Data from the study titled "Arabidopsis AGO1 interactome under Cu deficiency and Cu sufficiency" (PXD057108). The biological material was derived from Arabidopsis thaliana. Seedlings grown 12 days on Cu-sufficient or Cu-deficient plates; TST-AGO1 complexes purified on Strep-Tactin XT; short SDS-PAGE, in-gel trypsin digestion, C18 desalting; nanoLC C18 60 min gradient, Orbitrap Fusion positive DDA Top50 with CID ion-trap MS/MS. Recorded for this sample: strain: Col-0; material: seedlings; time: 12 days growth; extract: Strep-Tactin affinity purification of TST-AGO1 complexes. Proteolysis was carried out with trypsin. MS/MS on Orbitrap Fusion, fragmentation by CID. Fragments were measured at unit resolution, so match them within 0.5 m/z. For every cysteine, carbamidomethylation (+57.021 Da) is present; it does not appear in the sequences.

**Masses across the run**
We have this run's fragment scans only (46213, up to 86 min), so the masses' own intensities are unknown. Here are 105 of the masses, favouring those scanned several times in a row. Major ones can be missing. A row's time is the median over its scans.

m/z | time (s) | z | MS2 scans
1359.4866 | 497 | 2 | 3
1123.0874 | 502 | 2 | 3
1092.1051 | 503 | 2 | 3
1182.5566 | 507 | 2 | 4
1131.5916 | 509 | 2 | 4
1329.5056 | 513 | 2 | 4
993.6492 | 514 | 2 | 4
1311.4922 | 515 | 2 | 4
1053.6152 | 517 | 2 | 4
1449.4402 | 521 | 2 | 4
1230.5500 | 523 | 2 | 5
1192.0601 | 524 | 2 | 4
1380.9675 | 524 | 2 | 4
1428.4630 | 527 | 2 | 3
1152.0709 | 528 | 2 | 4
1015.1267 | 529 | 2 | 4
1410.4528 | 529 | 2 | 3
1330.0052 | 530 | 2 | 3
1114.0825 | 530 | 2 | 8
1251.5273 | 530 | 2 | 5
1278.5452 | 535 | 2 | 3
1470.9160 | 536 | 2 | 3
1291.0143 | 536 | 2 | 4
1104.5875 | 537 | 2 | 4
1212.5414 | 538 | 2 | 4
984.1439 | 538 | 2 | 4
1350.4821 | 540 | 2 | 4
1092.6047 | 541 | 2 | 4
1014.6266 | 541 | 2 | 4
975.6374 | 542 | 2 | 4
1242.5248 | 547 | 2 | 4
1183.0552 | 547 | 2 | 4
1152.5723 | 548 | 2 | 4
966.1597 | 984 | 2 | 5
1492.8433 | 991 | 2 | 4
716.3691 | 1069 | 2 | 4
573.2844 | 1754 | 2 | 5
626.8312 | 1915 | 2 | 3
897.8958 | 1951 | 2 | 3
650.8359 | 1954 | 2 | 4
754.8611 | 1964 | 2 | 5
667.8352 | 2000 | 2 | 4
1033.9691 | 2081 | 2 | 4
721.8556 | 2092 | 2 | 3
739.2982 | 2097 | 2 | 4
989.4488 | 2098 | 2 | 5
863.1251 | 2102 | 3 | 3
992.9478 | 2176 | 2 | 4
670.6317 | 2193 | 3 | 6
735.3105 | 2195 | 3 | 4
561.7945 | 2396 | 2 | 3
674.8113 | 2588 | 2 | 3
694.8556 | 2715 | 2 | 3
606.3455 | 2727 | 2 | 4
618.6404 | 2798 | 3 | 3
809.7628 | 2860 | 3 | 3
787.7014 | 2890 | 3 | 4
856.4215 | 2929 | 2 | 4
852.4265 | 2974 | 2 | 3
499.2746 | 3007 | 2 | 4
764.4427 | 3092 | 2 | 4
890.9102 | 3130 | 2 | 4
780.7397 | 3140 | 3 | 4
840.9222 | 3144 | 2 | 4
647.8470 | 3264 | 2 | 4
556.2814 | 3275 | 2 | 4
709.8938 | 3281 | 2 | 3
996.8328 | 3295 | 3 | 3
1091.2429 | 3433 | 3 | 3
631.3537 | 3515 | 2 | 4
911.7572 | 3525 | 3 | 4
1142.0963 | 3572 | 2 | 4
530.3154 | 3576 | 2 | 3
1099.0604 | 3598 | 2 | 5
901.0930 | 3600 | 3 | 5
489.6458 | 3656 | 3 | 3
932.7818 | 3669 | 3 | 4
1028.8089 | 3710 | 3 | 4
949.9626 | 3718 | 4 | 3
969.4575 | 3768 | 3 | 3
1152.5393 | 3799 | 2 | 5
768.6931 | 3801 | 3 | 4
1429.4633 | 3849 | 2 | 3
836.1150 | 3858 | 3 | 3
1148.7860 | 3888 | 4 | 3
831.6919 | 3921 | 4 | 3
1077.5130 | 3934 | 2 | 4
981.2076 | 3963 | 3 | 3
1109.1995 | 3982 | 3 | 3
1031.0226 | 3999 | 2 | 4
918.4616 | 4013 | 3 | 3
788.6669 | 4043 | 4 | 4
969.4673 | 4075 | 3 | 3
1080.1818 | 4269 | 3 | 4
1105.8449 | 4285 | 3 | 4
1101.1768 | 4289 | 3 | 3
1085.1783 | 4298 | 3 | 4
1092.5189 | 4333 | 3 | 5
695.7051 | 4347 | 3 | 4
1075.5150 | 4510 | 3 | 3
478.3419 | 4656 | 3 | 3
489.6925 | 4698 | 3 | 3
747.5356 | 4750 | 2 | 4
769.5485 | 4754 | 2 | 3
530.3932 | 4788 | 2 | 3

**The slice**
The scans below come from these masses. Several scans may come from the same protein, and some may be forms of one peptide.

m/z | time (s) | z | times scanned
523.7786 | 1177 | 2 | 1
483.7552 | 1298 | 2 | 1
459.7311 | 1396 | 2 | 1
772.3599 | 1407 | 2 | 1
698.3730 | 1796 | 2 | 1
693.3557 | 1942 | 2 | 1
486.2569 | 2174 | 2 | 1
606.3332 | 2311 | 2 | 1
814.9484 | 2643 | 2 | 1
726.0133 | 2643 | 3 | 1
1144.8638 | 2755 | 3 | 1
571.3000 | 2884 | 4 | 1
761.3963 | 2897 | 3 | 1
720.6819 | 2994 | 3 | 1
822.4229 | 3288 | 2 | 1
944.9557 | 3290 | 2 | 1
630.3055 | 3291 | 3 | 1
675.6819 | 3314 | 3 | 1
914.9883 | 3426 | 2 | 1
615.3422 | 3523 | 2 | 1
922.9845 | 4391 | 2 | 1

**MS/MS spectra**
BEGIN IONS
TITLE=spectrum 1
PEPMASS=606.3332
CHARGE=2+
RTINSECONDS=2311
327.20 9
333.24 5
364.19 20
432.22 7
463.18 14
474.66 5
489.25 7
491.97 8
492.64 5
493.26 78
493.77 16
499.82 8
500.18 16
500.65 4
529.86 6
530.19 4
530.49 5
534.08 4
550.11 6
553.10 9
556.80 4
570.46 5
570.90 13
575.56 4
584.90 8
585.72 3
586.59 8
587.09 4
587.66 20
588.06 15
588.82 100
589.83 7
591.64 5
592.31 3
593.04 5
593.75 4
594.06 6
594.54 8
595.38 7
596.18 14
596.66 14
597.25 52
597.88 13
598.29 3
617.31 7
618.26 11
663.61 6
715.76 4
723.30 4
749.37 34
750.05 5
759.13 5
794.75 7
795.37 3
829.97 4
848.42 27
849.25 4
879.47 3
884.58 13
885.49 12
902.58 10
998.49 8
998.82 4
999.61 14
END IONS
Peptide: LLHVMEGVSAR (confidence 99%)
Protein: AT5G14540 protein (At5g14540, B9DHK3)
Marked peaks:
y3	333.24
y4	432.22
y5	489.25
y6	618.26
y7	749.37
y8	848.42
y9^2	493.26
b3	364.19
b4	463.18
b6	723.30
b8	879.47
precursor-18^2	597.25
y8 13C	849.25

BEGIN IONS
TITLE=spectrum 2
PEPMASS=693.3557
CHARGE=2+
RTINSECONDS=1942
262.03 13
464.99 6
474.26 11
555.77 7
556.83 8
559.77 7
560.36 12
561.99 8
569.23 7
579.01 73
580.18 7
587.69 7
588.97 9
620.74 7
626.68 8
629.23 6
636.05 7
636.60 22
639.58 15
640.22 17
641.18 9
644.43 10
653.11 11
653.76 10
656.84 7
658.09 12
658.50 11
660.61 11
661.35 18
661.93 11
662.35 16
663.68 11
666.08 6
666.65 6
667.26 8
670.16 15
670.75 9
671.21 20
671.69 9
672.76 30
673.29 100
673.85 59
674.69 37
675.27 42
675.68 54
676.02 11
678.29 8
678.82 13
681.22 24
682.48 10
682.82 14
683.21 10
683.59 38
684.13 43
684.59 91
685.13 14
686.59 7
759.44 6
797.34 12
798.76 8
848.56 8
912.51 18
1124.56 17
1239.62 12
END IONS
Peptide: SGNRAPVDDVIDK (confidence 90%)
Protein: AT5G14540 protein (At5g14540, B9DHK3)
Marked peaks:
y2	262.03
y4	474.26
b7	682.48
b8	797.34
b9	912.51
b11	1124.56
b12	1239.62
precursor-18^2	684.59

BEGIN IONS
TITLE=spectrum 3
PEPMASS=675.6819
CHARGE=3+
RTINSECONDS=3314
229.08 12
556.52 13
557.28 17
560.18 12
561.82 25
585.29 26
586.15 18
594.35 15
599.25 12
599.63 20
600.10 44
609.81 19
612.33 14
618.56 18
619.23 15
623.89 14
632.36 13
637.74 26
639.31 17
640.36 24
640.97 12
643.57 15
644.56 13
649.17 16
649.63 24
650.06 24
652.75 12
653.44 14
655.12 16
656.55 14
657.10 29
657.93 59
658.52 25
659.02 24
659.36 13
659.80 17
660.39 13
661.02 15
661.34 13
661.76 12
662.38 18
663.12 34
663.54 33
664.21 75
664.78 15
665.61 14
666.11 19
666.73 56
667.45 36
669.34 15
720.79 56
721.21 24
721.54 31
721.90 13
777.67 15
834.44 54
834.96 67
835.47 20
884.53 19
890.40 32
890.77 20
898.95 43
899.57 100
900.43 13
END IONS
Peptide: DLENLVDDVKVSVGNSHGK (confidence 90%)
Protein: AT5G14540 protein (At5g14540, B9DHK3)
Marked peaks:
y6	599.25
y9	884.53
y11^2	556.52
y14^2	720.79
y15^2	777.67
y16^2	834.44
y17^2	898.95
b2	229.08
b5	585.29
b12^2	664.21

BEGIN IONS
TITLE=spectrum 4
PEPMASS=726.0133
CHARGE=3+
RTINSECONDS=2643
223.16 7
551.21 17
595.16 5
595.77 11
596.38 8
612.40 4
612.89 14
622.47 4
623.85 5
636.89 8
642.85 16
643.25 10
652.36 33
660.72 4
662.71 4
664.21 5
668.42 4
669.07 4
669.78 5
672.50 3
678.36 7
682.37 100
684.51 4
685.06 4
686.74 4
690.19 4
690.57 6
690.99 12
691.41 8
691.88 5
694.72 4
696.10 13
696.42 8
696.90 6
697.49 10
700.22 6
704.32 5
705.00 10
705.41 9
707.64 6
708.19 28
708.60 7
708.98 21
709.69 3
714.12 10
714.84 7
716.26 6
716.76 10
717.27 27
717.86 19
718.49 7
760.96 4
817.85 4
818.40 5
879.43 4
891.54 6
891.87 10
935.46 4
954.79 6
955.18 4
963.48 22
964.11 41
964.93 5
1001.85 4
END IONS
Peptide: SYGSM[+15.9949]DSLEPSKLFAEKDR (confidence 90%)
Protein: AT5G14540 protein (At5g14540, B9DHK3)
Marked peaks:
y10^2	595.77
y12^2	717.27
y15^2	891.87
y17^2	963.48
y17^3	642.85
a2	223.16
b13-18^2 or y18^3	697.49

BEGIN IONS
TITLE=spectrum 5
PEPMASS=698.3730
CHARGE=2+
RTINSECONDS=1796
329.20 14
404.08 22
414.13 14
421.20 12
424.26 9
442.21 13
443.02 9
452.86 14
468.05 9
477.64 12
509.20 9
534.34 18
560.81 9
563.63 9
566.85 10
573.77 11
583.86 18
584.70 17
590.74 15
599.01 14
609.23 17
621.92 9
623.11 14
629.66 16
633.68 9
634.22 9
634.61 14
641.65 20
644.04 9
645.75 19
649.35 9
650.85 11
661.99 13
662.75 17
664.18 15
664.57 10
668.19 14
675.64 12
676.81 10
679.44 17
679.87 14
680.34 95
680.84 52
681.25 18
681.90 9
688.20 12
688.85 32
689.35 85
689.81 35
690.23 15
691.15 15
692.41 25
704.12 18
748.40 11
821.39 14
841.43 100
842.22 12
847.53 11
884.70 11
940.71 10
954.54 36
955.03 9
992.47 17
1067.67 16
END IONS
Peptide: GSAILIHGQDQTR (confidence 99%)
Protein: DEAD-box ATP-dependent RNA helicase 9, mitochondrial (RH9, Q9LUW6)
Marked peaks:
y3	404.08
y7	841.43
y8	954.54
y9	1067.67
b4	329.20
b5	442.21
b7	692.41
b10	992.47
b5-18	424.26
precursor-18^2	689.35

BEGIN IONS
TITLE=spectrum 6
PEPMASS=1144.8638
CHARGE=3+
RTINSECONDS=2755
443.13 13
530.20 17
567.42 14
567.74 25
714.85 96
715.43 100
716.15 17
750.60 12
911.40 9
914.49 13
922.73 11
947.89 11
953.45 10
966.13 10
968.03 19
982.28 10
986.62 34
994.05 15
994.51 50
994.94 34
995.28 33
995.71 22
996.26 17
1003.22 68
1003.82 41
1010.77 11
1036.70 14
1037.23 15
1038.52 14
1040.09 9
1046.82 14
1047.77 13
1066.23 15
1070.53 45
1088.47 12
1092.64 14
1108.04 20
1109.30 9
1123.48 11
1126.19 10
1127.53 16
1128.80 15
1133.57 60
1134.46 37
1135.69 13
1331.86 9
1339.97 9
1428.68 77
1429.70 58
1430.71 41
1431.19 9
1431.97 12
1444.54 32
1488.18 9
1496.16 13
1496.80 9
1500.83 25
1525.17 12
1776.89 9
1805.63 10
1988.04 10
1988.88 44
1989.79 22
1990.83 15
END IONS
Peptide: QPPSHPPPGSAPSQQYYNAPPTPPSMYDGPGGR (confidence 90%)
Protein: AT5G14540 protein (At5g14540, B9DHK3)
Marked peaks:
y5	443.13
y11	1133.57
y11^2	567.42
y14	1428.68
y14^2	714.85
y15^2	750.60
y17	1776.89
b10	982.28
b19^2	1003.22
b28^2	1496.16
b5-17	530.20
b19-18^2	994.05
y11 13C	1134.46
y14 13C	1429.70

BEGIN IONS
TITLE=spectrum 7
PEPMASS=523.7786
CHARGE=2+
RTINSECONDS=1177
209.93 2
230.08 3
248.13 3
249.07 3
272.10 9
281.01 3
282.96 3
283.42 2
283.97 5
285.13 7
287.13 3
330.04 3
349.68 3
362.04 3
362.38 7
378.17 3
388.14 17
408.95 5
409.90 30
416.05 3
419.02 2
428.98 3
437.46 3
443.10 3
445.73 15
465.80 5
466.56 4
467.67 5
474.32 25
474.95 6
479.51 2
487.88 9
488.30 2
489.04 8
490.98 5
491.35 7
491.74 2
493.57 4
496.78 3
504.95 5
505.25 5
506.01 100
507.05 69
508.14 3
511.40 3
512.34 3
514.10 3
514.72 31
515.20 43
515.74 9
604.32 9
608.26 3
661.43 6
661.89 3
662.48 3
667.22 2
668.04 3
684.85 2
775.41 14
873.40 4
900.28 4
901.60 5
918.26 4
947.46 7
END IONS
Peptide: VGDNGLESKK (confidence 99%)
Protein: AT5G14540 protein (At5g14540, B9DHK3)
Marked peaks:
y4	491.35
y5	604.32
y6	661.43
y7	775.41
y7^2	388.14
y8^2	445.73
y9	947.46
b3	272.10
b5	443.10
y8-17	873.40
b7-18	667.22
y9^2 or y4-17	474.32
precursor-18^2	514.72

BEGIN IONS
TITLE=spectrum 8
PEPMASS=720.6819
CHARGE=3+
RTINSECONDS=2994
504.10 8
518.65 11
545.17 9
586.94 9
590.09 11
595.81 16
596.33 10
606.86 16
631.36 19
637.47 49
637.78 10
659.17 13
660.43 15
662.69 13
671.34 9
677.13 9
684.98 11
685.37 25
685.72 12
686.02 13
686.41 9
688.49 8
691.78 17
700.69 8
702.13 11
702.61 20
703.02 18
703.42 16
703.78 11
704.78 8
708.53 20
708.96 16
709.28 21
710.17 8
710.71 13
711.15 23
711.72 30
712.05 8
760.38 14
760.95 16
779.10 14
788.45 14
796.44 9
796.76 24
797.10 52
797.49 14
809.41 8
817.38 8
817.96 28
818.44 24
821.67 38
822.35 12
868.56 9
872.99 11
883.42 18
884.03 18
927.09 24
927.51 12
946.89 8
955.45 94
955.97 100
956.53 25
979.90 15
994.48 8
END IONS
Against scan 4, the neutral mass is about 15.99 Da lighter. The peaks in common include scan 4's y10^2. Moved by the same mass, divided by the ion's charge: that scan's y15^2 to 883.42, y17^2 to 955.45, y17^3 to 637.47.
Peptide: SYGSMDSLEPSKLFAEKDR (confidence 90%)
Protein: AT5G14540 protein (At5g14540, B9DHK3)
Marked peaks:
y8^2	504.10
y10^2	595.81
y11^2	660.43
y13^2	760.38
y14^2	817.96
y15^2	883.42
y17^2	955.45
y17^3	637.47
y16^2 or b17-18^2	927.09

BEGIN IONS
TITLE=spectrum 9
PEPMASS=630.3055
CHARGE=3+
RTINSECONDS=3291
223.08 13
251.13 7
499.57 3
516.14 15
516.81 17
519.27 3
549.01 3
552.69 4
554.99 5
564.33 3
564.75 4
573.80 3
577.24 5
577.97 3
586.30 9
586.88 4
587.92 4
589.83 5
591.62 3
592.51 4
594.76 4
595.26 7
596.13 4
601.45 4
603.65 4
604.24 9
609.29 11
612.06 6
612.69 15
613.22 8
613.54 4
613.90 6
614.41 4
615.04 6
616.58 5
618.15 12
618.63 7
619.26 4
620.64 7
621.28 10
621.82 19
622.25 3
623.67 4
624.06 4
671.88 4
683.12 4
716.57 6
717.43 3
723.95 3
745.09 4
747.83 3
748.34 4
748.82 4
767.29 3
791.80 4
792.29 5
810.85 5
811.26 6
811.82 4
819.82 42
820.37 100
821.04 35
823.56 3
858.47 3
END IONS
Peptide: SYGSMDSLEPSKLFAEK (confidence 60%)
Protein: AT5G14540 protein (At5g14540, B9DHK3), if the peptide is right
Marked peaks:
y15^2	820.37
b2	251.13
a2	223.08
y9-18^2 or y9-17^2	516.14

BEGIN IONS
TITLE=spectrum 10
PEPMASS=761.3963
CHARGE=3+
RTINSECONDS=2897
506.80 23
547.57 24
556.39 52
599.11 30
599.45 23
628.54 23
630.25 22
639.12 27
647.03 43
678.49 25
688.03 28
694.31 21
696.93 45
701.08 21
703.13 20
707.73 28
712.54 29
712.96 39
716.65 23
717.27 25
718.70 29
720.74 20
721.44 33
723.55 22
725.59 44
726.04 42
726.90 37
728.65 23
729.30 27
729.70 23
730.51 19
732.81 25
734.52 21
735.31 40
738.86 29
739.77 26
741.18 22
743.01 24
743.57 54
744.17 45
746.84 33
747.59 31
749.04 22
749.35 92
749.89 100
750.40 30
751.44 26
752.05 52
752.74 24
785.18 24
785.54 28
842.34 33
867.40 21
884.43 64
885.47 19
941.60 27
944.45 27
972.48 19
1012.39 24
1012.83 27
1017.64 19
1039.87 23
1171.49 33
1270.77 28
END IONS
Relative to scan 3, the neutral mass is about 257.14 Da heavier. Recurring here: that scan's y6, y9, y11^2 and y14^2.
Peptide: TRDLENLVDDVKVSVGNSHGK (confidence 99%)
Protein: AT5G14540 protein (At5g14540, B9DHK3)
Marked peaks:
y6	599.11
y8	785.18
y9	884.43
y10	1012.39
y10^2	506.80
y11^2	556.39
y14^2	720.74
b6	729.30
b8	941.60
b10	1171.49
b13^2	749.89
b19^2	1039.87
b20^3	712.96
y9-17	867.40
b7 or b15^2	842.34
y9 13C	885.47

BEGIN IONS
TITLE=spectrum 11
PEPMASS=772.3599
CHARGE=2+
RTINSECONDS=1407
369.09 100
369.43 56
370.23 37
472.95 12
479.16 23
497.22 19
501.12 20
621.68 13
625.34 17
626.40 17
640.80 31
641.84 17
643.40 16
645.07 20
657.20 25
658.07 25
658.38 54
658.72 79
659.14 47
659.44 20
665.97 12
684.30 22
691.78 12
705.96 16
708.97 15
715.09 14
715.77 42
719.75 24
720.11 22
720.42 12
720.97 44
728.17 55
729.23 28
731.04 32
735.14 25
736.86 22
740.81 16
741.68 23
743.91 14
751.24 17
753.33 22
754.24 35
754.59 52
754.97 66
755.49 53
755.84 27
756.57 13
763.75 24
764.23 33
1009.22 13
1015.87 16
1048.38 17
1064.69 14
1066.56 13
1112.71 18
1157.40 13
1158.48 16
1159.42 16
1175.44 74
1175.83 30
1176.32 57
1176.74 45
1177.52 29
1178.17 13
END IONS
Peptide: GAM[+15.9949]MQQQQQQPPR (confidence 55%); GAMM[+15.9949]QQQQQQPPR (confidence 40%)
The doubt is over which residue is modified.
Protein: AT5G14540 protein (At5g14540, B9DHK3)
Marked peaks, taking the likeliest candidate:
y3	369.09
y4	497.22
y5	625.34
y6	753.33
y12^2	743.91
b10	1175.44
b10-17	1158.48
precursor-18^2	763.75
precursor-17^2	764.23

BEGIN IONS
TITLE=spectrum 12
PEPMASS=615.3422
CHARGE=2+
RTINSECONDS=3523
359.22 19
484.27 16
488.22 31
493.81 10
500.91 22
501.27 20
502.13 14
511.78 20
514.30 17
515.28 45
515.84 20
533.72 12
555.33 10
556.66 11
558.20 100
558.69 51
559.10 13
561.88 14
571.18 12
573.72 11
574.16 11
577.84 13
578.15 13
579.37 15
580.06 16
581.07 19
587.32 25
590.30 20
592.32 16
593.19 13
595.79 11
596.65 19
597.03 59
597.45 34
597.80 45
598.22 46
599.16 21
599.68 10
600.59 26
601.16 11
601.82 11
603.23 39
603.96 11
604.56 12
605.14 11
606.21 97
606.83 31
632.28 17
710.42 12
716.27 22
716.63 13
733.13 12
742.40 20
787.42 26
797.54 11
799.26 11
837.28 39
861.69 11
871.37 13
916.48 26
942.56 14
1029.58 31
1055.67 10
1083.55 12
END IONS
Peptide: SILEAEVEALR (confidence 99%)
Protein: SLH domain-containing protein (Q9LI75)
Marked peaks:
y3	359.22
y4	488.22
y5	587.32
y6	716.27
y7	787.42
y8	916.48
y9	1029.58
y9^2	515.28
b5	514.30
b7	742.40
b8	871.37
b9	942.56
b10	1055.67
precursor-18^2	606.21

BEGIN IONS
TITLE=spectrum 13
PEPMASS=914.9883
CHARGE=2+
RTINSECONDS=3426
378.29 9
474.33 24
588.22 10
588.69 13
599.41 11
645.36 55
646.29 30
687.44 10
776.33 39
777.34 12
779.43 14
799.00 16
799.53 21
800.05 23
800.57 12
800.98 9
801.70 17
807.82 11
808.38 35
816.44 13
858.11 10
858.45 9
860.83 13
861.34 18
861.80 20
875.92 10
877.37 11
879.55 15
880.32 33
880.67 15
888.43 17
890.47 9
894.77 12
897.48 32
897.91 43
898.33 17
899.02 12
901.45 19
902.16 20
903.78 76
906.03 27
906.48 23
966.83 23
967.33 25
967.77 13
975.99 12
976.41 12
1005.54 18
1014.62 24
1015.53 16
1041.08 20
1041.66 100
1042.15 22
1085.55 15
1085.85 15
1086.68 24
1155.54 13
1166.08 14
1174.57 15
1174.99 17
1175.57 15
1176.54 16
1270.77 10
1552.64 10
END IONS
Peptide: TLTENGQAVDLNVVLDK (confidence 90%)
Protein: AT5G14540 protein (At5g14540, B9DHK3)
Marked peaks:
y4	474.33
y6	687.44
y9	1014.62
y10	1085.55
y12	1270.77
y15^2	808.38
b6-17	599.41
a6	588.22
precursor-18^2	906.03
y9 13C	1015.53

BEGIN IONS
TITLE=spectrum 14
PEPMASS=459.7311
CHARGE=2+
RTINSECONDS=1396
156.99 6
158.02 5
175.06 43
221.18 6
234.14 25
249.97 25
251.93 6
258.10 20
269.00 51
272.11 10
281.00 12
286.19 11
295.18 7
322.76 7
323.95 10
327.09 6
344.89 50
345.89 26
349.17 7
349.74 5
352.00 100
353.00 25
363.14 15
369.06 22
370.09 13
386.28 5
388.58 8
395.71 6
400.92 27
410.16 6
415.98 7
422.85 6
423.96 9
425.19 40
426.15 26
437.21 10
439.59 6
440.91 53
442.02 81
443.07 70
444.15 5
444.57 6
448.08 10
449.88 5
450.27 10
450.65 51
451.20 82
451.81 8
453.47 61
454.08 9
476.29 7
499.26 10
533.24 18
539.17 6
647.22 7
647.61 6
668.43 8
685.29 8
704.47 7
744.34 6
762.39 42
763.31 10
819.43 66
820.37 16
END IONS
Compared with scan 7, the neutral mass is about 128.09 Da lighter. Shared peaks include scan 7's b3. Moved by the same mass: that scan's y4 to 363.14 (y3 here), y5 to 476.29 (y4 here), y6 to 533.24 (y5 here), y7 to 647.22 (y6 here), y9 to 819.43 (y8 here).
Peptide: VGDNGLESK (confidence 99%)
Protein: AT5G14540 protein (At5g14540, B9DHK3)
Marked peaks:
y2	234.14
y3	363.14
y4	476.29
y5	533.24
y6	647.22
y7	762.39
y8	819.43
y8^2	410.16
b2	156.99
b3	272.11
b4	386.28
b7	685.29
b4-17	369.06
b5-18	425.19
b6-17	539.17
precursor-18^2	450.65
y7 13C	763.31
y8 13C	820.37

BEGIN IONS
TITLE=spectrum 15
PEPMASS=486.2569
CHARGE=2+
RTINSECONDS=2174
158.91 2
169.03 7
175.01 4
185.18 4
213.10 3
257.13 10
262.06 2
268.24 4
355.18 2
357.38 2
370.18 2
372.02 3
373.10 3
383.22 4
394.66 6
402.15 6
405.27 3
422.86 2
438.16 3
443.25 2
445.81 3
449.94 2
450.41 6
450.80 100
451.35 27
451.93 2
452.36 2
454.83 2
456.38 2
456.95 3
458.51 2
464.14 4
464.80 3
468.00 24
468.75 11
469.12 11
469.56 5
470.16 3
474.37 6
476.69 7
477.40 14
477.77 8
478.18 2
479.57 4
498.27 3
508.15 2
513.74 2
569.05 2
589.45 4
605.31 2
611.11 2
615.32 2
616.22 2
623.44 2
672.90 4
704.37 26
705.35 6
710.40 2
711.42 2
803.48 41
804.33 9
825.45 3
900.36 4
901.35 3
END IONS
Against scan 2, this peptide measures about 414.20 Da lighter. Recurring here: scan 2's y4. Shifted by that mass: scan 2's b7 to 268.24 (b3 here), b8 to 383.22 (b4 here), b9 to 498.27 (b5 here), b11 to 710.40 (b7 here), b12 to 825.45 (b8 here).
Peptide: APVDDVIDK (confidence 99%)
Protein: AT5G14540 protein (At5g14540, B9DHK3)
Marked peaks:
y4	474.37
y5	589.45
y6	704.37
y7	803.48
y8	900.36
y8^2	450.80
b2	169.03
b3	268.24
b4	383.22
b5	498.27
b7	710.40
b8	825.45
y4-18	456.38
precursor-18^2	477.40
y6 13C	705.35
y7 13C	804.33
y8 13C	901.35

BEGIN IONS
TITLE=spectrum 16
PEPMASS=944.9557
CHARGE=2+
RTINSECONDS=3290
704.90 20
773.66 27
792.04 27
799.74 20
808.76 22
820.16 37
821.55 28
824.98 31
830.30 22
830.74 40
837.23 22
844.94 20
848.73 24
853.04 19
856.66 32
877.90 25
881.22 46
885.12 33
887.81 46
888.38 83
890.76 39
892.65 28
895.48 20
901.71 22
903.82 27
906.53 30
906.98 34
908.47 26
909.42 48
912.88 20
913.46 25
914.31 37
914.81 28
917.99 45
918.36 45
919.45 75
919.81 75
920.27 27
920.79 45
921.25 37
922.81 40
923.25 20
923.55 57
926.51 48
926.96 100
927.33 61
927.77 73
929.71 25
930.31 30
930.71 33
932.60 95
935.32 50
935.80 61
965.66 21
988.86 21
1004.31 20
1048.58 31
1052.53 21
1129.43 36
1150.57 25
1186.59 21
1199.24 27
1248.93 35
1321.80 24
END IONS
Peptide: SYGSMDSLEPSKLFAEK (confidence 90%)
Protein: AT5G14540 protein (At5g14540, B9DHK3)
Marked peaks:
y8	919.81
y9	1048.58
y11	1248.93
y15^2	820.16
y16^2 or y8-18	901.71

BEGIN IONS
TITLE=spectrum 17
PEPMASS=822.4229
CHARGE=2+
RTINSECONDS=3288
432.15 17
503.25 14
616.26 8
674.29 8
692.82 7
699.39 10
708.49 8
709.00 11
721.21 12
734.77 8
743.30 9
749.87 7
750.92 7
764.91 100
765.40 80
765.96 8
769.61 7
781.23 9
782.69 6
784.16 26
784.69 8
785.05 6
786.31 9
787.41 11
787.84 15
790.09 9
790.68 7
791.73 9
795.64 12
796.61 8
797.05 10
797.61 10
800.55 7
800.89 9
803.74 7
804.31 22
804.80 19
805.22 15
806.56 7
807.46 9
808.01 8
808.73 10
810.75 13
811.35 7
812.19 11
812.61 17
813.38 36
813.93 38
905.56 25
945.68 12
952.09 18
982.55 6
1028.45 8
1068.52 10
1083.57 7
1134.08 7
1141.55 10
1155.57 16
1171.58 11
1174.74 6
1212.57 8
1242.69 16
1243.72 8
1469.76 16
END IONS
Peptide: DRNSPESAIISAIDR (confidence 99%)
Protein: AT5G14540 protein (At5g14540, B9DHK3)
Marked peaks:
y6	674.29
y7	787.41
y9	945.68
y11	1171.58
y14^2	764.91
b6	699.39
b7	786.31
b10	1083.57
b14	1469.76
y7-18	769.61
precursor-18^2	813.38

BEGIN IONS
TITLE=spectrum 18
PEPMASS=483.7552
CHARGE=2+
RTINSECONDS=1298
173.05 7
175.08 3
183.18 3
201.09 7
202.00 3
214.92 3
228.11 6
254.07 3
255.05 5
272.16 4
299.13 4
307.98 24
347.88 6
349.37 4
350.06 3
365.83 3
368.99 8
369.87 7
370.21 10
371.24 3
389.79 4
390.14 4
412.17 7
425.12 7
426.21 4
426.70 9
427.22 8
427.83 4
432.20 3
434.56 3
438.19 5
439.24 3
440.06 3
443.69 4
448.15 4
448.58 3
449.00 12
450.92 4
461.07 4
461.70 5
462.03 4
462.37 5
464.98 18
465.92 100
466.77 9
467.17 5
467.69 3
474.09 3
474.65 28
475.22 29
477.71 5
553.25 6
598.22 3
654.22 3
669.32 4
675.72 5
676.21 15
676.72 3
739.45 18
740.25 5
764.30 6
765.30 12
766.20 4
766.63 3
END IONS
Peptide: LNADKYSR (confidence 98%)
Protein: Protein disulfide-isomerase 5-2 (PDIL5-2, Q94F09)
Marked peaks:
y1	175.08
y3	425.12
y4	553.25
y6	739.45
y6^2	370.21
b2	228.11
b3	299.13
precursor-18^2	474.65

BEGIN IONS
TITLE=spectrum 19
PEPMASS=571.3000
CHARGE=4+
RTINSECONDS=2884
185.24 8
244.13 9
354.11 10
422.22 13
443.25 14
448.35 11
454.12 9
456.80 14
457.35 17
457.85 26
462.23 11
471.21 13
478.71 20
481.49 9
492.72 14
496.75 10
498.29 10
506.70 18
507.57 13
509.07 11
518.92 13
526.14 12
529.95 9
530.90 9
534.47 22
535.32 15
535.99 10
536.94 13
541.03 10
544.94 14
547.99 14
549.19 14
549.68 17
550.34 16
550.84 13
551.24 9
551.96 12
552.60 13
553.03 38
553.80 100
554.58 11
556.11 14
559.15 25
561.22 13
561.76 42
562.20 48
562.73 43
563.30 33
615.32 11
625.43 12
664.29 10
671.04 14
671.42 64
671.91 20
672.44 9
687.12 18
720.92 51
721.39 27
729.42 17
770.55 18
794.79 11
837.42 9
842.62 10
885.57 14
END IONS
Same neutral mass as scan 10, in a different charge state and at about the same time. The peaks in common include that scan's b6, y10^2 and y14^2.
Peptide: TRDLENLVDDVKVSVGNSHGK (confidence 90%)
Protein: AT5G14540 protein (At5g14540, B9DHK3)
Marked peaks:
y10^2	506.70
y13^2	671.42
y14^2	720.92
b5	615.32
b6	729.42
b8^2	471.21
b15^3	562.20
b15^2 or b7	842.62

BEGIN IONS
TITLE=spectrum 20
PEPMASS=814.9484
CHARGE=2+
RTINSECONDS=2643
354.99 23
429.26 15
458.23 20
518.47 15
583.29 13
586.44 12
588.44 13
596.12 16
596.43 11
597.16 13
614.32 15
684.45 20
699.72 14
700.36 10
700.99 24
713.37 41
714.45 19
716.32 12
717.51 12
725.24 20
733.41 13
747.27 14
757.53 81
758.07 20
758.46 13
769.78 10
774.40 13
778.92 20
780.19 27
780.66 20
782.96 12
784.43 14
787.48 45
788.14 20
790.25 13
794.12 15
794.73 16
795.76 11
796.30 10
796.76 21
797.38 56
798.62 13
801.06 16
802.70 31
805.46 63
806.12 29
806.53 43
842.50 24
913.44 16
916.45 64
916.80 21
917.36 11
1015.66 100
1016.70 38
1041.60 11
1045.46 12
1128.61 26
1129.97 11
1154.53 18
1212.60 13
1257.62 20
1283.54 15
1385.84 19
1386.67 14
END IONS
Peptide: DKQEIVEAQLQLSK (confidence 99%)
Protein: AT5G14540 protein (At5g14540, B9DHK3)
Marked peaks:
y5	588.44
y6	716.32
y7	787.48
y8	916.45
y9	1015.66
y10	1128.61
y11	1257.62
y12	1385.84
y13^2	757.53
b5	614.32
b6	713.37
b7	842.50
b8	913.44
b9	1041.60
b10	1154.53
y4-17	458.23
b5-18	596.43
a5	586.44
precursor-18^2	805.46
b6 13C	714.45
y9 13C	1016.70
y12 13C	1386.67

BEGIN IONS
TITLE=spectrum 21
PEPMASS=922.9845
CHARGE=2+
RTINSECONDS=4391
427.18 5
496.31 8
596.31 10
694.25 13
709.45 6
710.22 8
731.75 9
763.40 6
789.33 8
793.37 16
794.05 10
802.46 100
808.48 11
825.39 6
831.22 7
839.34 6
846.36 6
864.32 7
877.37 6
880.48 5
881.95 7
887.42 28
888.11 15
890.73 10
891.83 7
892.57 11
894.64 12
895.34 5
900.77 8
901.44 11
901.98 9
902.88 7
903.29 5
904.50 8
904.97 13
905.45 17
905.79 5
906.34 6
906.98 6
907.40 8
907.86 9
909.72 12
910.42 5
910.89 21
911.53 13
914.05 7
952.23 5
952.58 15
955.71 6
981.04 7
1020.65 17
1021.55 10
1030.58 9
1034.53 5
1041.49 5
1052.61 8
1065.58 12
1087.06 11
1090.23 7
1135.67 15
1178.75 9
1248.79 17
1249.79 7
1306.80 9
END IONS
Peptide: APVDDVIDKVVSMGFPR (confidence 99%)
Protein: AT5G14540 protein (At5g14540, B9DHK3)
Marked peaks:
y7	793.37
y8	892.57
y9	1020.65
y10	1135.67
y11	1248.79
b8	825.39
b10	1052.61
b10-18	1034.53
precursor-18^2	914.05
y9 13C	1021.55
y11 13C	1249.79

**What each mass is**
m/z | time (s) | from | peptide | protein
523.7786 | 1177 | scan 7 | VGDNGLESKK | AT5G14540 protein (B9DHK3)
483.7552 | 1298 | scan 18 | LNADKYSR | PDIL5-2
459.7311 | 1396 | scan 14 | VGDNGLESK | AT5G14540 protein (B9DHK3)
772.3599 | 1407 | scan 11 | GAM[+15.9949]MQQQQQQPPR (site uncertain) | AT5G14540 protein (B9DHK3)
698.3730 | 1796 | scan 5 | GSAILIHGQDQTR | RH9
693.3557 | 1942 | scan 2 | SGNRAPVDDVIDK | AT5G14540 protein (B9DHK3)
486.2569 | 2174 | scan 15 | APVDDVIDK | AT5G14540 protein (B9DHK3)
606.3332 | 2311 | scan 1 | LLHVMEGVSAR | AT5G14540 protein (B9DHK3)
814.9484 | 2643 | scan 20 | DKQEIVEAQLQLSK | AT5G14540 protein (B9DHK3)
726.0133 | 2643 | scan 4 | SYGSM[+15.9949]DSLEPSKLFAEKDR | AT5G14540 protein (B9DHK3)
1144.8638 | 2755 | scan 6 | QPPSHPPPGSAPSQQYYNAPPTPPSMYDGPGGR | AT5G14540 protein (B9DHK3)
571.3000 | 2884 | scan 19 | TRDLENLVDDVKVSVGNSHGK | AT5G14540 protein (B9DHK3)
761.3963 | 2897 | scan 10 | TRDLENLVDDVKVSVGNSHGK | AT5G14540 protein (B9DHK3)
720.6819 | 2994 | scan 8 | SYGSMDSLEPSKLFAEKDR | AT5G14540 protein (B9DHK3)
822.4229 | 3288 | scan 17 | DRNSPESAIISAIDR | AT5G14540 protein (B9DHK3)
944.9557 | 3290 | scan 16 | SYGSMDSLEPSKLFAEK | AT5G14540 protein (B9DHK3)
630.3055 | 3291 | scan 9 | SYGSMDSLEPSKLFAEK (uncertain) | AT5G14540 protein (B9DHK3), if the peptide is right
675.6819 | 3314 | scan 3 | DLENLVDDVKVSVGNSHGK | AT5G14540 protein (B9DHK3)
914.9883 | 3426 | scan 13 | TLTENGQAVDLNVVLDK | AT5G14540 protein (B9DHK3)
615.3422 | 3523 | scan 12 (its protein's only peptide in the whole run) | SILEAEVEALR | SLH domain-containing protein (Q9LI75) (rests on one peptide)
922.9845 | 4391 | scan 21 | APVDDVIDKVVSMGFPR | AT5G14540 protein (B9DHK3)

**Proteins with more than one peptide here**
- Scans 1, 2, 3, 4, 6, 7, 8, 10, 11, 13, 14, 15, 16, 17, 19, 20 and 21: 15 peptides of AT5G14540 protein (At5g14540, B9DHK3). These scans cover residues 38-47, 101-132, 141-151, 159-179, 203-216, 370-402, 477-497, 506-522 and 529-541 of its 547 residues. Scan 9 may belong here too.